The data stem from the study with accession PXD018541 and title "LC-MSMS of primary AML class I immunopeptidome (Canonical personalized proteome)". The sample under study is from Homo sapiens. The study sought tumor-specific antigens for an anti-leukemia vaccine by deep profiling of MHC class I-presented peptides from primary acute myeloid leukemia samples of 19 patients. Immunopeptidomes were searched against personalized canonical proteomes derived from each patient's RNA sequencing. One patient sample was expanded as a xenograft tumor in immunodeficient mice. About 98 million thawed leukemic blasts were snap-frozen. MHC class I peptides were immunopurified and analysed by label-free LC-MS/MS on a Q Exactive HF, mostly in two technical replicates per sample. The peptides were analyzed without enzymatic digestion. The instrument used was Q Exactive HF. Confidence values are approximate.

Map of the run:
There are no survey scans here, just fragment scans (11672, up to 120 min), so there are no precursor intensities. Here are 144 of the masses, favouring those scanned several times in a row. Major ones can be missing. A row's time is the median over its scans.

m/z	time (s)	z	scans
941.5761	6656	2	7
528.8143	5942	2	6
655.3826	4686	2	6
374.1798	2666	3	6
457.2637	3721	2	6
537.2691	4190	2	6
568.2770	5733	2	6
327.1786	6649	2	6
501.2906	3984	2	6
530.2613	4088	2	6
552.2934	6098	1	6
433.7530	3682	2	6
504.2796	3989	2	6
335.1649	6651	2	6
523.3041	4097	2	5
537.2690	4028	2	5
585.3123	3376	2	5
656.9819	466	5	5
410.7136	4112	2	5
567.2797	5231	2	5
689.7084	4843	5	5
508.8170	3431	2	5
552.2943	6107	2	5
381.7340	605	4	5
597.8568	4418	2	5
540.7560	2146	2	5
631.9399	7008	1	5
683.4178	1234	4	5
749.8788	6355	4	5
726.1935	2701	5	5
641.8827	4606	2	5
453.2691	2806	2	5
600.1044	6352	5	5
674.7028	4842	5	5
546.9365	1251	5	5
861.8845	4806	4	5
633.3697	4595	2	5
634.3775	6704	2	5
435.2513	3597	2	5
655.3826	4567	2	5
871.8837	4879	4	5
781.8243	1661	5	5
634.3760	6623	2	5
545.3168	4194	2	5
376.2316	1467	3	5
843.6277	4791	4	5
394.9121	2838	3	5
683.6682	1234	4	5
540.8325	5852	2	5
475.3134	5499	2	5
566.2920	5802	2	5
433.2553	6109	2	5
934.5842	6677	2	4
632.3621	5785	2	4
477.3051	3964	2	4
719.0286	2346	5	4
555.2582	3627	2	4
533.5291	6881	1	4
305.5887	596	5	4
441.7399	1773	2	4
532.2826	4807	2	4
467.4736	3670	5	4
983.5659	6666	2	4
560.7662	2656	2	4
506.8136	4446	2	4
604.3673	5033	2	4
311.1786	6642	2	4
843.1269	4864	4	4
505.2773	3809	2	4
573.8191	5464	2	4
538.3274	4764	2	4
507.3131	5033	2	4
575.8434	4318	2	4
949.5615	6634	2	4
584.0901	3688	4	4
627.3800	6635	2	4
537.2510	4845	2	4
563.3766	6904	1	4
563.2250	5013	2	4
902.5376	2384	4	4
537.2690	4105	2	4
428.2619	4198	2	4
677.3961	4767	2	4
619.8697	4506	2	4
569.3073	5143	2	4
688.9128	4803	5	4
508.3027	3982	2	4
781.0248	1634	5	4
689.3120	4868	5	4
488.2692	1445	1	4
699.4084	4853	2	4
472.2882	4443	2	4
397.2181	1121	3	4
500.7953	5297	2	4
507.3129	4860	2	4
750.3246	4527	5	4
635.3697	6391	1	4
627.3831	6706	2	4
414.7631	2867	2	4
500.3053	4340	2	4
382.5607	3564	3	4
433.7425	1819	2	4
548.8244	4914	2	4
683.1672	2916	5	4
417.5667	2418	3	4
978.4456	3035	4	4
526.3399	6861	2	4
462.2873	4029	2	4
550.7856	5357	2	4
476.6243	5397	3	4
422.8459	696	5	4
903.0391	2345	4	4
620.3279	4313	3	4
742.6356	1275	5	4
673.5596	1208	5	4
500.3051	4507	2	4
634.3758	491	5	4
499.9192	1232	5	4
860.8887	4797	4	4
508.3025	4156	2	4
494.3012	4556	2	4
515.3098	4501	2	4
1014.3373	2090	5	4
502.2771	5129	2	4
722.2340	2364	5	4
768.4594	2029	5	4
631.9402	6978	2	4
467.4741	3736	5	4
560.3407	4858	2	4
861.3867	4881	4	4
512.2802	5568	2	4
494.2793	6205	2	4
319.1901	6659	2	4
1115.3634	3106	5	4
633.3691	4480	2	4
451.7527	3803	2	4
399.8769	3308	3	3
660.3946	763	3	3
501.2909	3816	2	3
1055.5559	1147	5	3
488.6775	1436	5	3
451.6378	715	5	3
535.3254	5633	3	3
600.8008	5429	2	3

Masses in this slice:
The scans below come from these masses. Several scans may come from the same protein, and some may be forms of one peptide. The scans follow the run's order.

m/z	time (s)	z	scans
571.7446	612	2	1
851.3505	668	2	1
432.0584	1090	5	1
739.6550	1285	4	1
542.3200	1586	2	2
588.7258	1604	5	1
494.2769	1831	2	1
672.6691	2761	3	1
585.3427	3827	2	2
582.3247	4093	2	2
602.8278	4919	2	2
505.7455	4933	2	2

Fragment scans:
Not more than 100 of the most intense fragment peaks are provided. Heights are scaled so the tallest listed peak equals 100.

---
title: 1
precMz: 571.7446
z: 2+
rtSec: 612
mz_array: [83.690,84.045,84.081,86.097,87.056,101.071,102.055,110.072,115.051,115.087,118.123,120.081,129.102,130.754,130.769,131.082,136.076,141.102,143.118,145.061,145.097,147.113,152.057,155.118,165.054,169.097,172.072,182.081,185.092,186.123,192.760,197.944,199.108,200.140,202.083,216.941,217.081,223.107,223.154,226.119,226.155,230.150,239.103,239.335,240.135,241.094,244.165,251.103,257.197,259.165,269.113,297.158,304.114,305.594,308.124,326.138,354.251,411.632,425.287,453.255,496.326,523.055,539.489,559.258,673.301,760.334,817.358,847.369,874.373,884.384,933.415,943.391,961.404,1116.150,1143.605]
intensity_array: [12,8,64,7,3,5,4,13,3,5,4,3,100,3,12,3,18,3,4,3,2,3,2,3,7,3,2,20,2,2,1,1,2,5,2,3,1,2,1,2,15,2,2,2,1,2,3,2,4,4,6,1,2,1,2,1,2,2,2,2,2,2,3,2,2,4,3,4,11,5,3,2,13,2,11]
Peak assignments: 87.056 a2+, 115.051 b2+, 136.076 imm Y, 172.072 b3+, 182.081 y1+, 202.083 int GGS, 241.094 b4-H2O+, 251.103 y2-H2O+, 269.113 y2+, 308.124 y3-H2O+, 326.138 y3+, 559.258 b7+, 673.301 b9+, 760.334 b10+, 817.358 b11+, 874.373 b12+, 884.384 y10+, 933.415 a13+, 943.391 b13-H2O+, 961.404 b13+
Peptide: GGGSGSRGGSGGSY
Confidence: 0.99

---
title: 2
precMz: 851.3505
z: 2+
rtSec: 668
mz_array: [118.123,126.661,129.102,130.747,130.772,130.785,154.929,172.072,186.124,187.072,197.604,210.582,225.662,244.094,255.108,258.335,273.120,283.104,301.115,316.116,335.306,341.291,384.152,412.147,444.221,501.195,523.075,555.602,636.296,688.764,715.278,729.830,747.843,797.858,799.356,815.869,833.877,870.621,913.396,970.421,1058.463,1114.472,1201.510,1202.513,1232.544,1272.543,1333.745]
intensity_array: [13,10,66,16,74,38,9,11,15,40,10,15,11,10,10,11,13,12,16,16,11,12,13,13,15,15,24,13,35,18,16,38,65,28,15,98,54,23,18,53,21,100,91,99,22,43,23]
Peak assignments: 172.072 b3+, 244.094 int GGE, 273.120 a4+, 283.104 b4-H2O+, 301.115 b4+, 316.116 int GEE, 412.147 b5-H2O+, 501.195 b6+, 636.296 y8+, 799.356 y9+, 913.396 y11+, 970.421 y12+, 1114.472 y14+, 1201.510 y15+, 1202.513 y15+ isotope, 1272.543 y16+
Peptide: GGGEEASGSGGGYGGGSGKSS
Confidence: 0.90

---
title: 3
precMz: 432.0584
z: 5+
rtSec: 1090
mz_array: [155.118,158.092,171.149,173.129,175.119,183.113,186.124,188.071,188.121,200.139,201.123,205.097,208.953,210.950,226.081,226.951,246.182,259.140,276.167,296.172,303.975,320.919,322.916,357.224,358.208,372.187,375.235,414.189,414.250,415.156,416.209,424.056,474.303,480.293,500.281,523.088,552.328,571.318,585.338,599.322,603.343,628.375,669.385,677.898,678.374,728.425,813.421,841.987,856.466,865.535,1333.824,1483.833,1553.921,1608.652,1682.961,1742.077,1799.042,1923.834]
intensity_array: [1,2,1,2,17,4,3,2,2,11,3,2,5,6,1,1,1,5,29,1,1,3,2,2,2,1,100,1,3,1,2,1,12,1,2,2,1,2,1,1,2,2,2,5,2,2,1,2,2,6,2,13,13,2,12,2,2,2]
Peak assignments: 158.092 y1-NH3+, 173.129 int VT-CO, 175.119 y1+, 183.113 b2-NH3+, 186.124 int KG, 188.121 y3++, 200.139 b2+, 201.123 int VT, 259.140 y2-NH3+, 276.167 y2+, 357.224 y3-H2O+, 358.208 y3-NH3+, 372.187 int KGGE, 375.235 y3+, 474.303 y4+, 571.318 b6+, 585.338 y5-H2O+, 603.343 y5+, 841.987 b16++, 1553.921 b15+, 1682.961 b16+
Peptide: AKKGGEKKKGRSAINEVVTR
Confidence: 0.90

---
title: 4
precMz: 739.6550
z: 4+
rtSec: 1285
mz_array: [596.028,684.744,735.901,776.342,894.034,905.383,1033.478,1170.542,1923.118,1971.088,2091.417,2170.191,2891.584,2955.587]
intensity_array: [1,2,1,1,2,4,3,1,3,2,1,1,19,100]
Peak assignments: 596.028 b14+++, 776.342 y5+, 905.383 y6+, 1033.478 y7+, 1170.542 y8+, 1923.118 b15+, 2955.587 precursor+
Peptide: KARRKLIYEKAKHYHKEYRQM(+15.99)Y
Confidence: 0.60

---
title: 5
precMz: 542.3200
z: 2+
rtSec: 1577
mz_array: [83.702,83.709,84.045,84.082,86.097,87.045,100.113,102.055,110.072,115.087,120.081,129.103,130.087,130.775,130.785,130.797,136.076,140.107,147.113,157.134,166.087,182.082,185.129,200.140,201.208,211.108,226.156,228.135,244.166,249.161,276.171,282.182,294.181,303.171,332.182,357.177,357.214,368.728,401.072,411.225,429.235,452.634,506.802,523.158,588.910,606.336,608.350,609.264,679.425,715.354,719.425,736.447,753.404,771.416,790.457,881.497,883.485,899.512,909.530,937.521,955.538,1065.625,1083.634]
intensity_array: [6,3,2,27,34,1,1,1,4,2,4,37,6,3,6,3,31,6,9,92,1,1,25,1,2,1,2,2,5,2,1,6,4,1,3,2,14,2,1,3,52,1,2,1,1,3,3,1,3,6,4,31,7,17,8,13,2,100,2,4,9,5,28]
Peak assignments: 84.082 imm K-NH3, 86.097 imm L/I, 120.081 imm F, 129.103 y1-H2O+, 130.087 y1-NH3+, 136.076 imm Y, 147.113 y1+, 157.134 a2+, 185.129 b2+, 276.171 y2-H2O+, 294.181 y2+, 368.728 y6++, 506.802 y8++, 679.425 y5+, 719.425 y6-NH3+, 736.447 y6+, 790.457 b7+, 881.497 y7-H2O+, 899.512 y7+, 909.530 a8+, 937.521 b8+, 1083.634 precursor+
Peptide: AIYGTRKFK
Confidence: 0.99

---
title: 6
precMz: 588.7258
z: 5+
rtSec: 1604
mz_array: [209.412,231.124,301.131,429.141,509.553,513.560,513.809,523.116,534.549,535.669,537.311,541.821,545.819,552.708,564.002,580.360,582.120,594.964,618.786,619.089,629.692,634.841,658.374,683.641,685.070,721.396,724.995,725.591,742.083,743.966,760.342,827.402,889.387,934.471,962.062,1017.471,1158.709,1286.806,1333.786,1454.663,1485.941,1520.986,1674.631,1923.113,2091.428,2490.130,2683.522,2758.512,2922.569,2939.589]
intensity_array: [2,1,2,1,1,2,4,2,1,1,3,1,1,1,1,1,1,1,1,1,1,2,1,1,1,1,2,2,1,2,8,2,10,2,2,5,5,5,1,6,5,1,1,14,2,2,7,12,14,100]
Peak assignments: 760.342 y5+, 827.402 y12++, 889.387 y6+, 962.062 b15++, 1017.471 y7+, 1158.709 b9+, 1286.806 b10+, 1454.663 y10+, 1485.941 b12+, 1923.113 b15+, 2758.512 b21+, 2939.589 precursor+
Peptide: KARRKLIYEKAKHYHKEYRQMY
Confidence: 0.90

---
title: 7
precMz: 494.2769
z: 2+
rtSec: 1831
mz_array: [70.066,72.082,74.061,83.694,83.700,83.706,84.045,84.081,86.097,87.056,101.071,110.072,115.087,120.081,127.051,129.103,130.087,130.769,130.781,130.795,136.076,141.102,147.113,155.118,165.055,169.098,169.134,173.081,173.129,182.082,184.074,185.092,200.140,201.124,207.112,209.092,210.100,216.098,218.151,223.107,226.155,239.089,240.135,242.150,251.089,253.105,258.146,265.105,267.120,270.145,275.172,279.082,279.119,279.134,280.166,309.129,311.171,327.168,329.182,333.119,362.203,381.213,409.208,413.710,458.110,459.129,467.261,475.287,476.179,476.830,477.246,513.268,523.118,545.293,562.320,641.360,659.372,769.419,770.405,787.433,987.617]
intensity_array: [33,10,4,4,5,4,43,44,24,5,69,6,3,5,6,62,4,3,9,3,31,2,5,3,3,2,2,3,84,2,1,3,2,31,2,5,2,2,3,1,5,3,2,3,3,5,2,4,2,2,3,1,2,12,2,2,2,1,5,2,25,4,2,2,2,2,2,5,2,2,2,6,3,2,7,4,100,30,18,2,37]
Peak assignments: 70.066 imm P, 84.045 imm Q-NH3, 84.081 imm K-NH3, 86.097 imm L/I, 101.071 imm Q, 129.103 y1-H2O+, 130.087 y1-NH3+, 147.113 y1+, 173.129 a2+, 185.092 int PS, 201.124 b2+, 216.098 int SQ, 242.150 int LQ, 258.146 y2-NH3+, 275.172 y2+, 311.171 b3-H2O+, 329.182 b3+, 362.203 y3+, 409.208 b4-NH3+, 475.287 y4+, 513.268 b5+, 545.293 y5-NH3+, 562.320 y5+, 641.360 y6-H2O+, 659.372 y6+, 769.419 y7-H2O+, 770.405 y7-NH3+, 787.433 y7+
Peptide: SLQPSISQK
Confidence: 0.99

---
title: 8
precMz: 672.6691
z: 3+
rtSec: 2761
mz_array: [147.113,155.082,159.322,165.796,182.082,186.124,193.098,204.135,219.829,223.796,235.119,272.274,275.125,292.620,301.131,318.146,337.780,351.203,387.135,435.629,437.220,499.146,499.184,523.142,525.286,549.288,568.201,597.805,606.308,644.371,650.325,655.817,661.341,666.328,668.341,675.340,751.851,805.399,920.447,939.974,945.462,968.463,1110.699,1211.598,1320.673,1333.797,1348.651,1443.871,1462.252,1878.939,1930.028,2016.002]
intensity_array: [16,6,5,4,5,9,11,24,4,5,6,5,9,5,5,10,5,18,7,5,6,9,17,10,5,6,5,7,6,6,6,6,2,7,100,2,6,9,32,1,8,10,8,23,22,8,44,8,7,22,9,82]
Peak assignments: 147.113 y1+, 155.082 int PG, 186.124 y2-H2O+, 204.135 y2+, 235.119 int HP, 275.125 b2+, 301.131 int YH, 318.146 int PGY, 351.203 y3+, 606.308 b9++, 666.328 b10-NH3++, 668.341 y6+, 805.399 y7+, 920.447 b7+, 939.974 y15++, 968.463 y8+, 1211.598 b9+, 1878.939 y15+, 2016.002 precursor+
Peptide: HHRINFDKYHPGYFGK
Confidence: 0.99

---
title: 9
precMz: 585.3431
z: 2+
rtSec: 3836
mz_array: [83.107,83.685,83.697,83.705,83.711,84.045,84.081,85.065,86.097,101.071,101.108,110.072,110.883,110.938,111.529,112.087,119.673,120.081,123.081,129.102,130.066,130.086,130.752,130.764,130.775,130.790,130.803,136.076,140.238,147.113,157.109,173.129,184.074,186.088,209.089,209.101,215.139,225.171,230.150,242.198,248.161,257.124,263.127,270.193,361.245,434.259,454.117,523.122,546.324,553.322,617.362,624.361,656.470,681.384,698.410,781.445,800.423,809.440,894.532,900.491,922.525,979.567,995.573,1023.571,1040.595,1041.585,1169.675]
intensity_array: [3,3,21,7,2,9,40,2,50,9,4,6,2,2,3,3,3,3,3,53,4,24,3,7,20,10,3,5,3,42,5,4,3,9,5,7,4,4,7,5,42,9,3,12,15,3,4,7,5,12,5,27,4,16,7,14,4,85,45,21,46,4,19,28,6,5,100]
Peak assignments: 84.045 imm Q-NH3, 84.081 imm K-NH3, 86.097 imm L/I, 101.071 imm Q, 101.108 imm K, 112.087 imm R-NH3, 129.102 y1-H2O+, 130.086 y1-NH3+, 147.113 y1+, 186.088 int GQ, 215.139 int LT, 230.150 y2-H2O+, 242.198 a2+, 248.161 y2+, 257.124 int AGQ, 270.193 b2+, 361.245 y3+, 546.324 y5+, 553.322 b4+, 617.362 y6+, 624.361 b5+, 681.384 b6+, 781.445 a7+, 809.440 b7+, 894.532 a8+, 900.491 y8+, 922.525 b8+, 995.573 y9-H2O+, 1023.571 b9+, 1169.675 precursor+
Peptide: RLPWAGQLTK
Confidence: 0.99

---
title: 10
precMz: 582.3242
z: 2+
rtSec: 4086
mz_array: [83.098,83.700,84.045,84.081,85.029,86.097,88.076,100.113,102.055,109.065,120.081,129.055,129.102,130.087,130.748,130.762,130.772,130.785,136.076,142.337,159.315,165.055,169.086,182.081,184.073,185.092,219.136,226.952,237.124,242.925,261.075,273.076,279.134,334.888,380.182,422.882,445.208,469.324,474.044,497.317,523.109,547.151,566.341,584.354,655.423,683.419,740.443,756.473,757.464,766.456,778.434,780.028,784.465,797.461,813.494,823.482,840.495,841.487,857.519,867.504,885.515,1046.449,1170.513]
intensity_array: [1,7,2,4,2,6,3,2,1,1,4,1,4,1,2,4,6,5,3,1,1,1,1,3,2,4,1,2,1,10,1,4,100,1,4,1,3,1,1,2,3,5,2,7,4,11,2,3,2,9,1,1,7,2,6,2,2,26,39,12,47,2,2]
Peak assignments: 86.097 imm L/I, 136.076 imm Y, 182.081 y1+, 279.134 y2+, 380.182 y3+, 469.324 a4+, 497.317 b4+, 566.341 b5-H2O+, 584.354 b5+, 655.423 a6+, 683.419 b6+, 756.473 a7+, 766.456 b7-H2O+, 784.465 b7+, 857.519 a8+, 867.504 b8-H2O+, 885.515 b8+
Peptide: RLNLSVTTPY
Confidence: 0.99

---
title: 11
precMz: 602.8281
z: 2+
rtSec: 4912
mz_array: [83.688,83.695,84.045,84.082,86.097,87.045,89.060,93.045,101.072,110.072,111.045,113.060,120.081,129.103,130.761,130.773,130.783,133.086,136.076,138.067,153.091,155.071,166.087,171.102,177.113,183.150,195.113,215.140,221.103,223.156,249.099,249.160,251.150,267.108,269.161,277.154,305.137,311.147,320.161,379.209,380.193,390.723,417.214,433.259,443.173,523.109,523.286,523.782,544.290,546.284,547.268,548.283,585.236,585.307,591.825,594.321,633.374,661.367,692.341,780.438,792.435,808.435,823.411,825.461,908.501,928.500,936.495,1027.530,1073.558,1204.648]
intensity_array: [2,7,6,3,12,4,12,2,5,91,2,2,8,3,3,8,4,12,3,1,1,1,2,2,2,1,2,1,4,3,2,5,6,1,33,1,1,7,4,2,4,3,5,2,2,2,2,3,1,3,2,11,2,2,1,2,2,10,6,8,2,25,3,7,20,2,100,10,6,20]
Peak assignments: 84.045 imm Q-NH3, 86.097 imm L/I, 101.072 imm Q, 110.072 imm H, 120.081 imm F, 136.076 imm Y, 249.160 a2+, 251.150 y2-H2O+, 269.161 y2+, 277.154 b2+, 379.209 y3-H2O+, 380.193 y3-NH3+, 433.259 b3+, 544.290 y4+, 546.284 y8++, 548.283 b4+, 633.374 a5+, 661.367 b5+, 780.438 a6+, 808.435 b6+, 908.501 a7+, 928.500 y7+, 936.495 b7+, 1073.558 b8+, 1204.648 precursor+
Peptide: LYRDIFQHL
Confidence: 0.99

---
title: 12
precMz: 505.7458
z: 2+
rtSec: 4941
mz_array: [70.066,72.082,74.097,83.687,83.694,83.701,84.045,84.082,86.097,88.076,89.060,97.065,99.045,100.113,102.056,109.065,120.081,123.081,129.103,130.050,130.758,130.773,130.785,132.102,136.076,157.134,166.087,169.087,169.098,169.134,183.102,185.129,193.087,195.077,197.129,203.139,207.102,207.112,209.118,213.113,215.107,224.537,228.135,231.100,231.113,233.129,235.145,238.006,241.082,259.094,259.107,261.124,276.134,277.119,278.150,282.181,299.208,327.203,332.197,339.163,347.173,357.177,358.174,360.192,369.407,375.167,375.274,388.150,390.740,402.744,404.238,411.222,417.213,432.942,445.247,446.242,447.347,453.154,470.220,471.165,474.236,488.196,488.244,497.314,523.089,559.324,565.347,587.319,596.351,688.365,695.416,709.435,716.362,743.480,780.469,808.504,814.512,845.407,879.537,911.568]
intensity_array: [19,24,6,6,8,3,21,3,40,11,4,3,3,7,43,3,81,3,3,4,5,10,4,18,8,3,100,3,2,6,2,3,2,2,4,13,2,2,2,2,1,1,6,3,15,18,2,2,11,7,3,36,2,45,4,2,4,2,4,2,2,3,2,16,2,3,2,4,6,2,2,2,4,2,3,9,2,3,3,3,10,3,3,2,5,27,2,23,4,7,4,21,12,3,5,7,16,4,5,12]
Peak assignments: 70.066 imm P, 72.082 imm V, 84.045 imm E-H2O, 86.097 imm L/I, 102.056 imm E, 120.081 imm F, 136.076 imm Y, 166.087 y1+, 228.135 int GGL, 231.100 int EE-CO, 233.129 a2+, 241.082 int EE-H2O, 259.094 int EE, 261.124 b2+, 277.119 y2-H2O+, 327.203 int VGGL, 332.197 a3+, 357.177 int GGLE, 360.192 b3+, 417.213 b4+, 446.242 a5+, 474.236 b5+, 559.324 a6+, 587.319 b6+, 688.365 a7+, 716.362 b7+, 845.407 b8+
Peptide: PYVGGLEEF
Confidence: 0.99

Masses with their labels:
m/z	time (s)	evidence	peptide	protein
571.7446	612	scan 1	GGGSGSRGGSGGSY	KRT9 (or a close relative), a contaminant
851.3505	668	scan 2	GGGEEASGSGGGYGGGSGKSS	KRT9 (or a close relative), a contaminant
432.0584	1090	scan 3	AKKGGEKKKGRSAINEVVTR	RPL31
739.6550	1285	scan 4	KARRKLIYEKAKHYHKEYRQM(+15.99)Y (uncertain)	RPL7, if the peptide is right
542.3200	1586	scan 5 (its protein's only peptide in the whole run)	AIYGTRKFK	MPEG1 (rests on one peptide)
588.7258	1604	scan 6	KARRKLIYEKAKHYHKEYRQMY	RPL7
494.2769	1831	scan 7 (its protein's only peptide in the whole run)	SLQPSISQK	RNF168 (rests on one peptide)
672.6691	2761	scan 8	HHRINFDKYHPGYFGK	RPL27A
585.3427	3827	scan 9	RLPWAGQLTK	PBXIP1
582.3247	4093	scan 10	RLNLSVTTPY	POLR2A
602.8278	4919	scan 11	LYRDIFQHL	NFE2
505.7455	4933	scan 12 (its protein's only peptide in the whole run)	PYVGGLEEF	TEP1 (rests on one peptide)

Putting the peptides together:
- Scans 1 and 2: 2 peptides of Keratin, type I cytoskeletal 9 (KRT9, P35527), a common contaminant. These scans cover residues 507-520 and 601-621 of its 623 residues.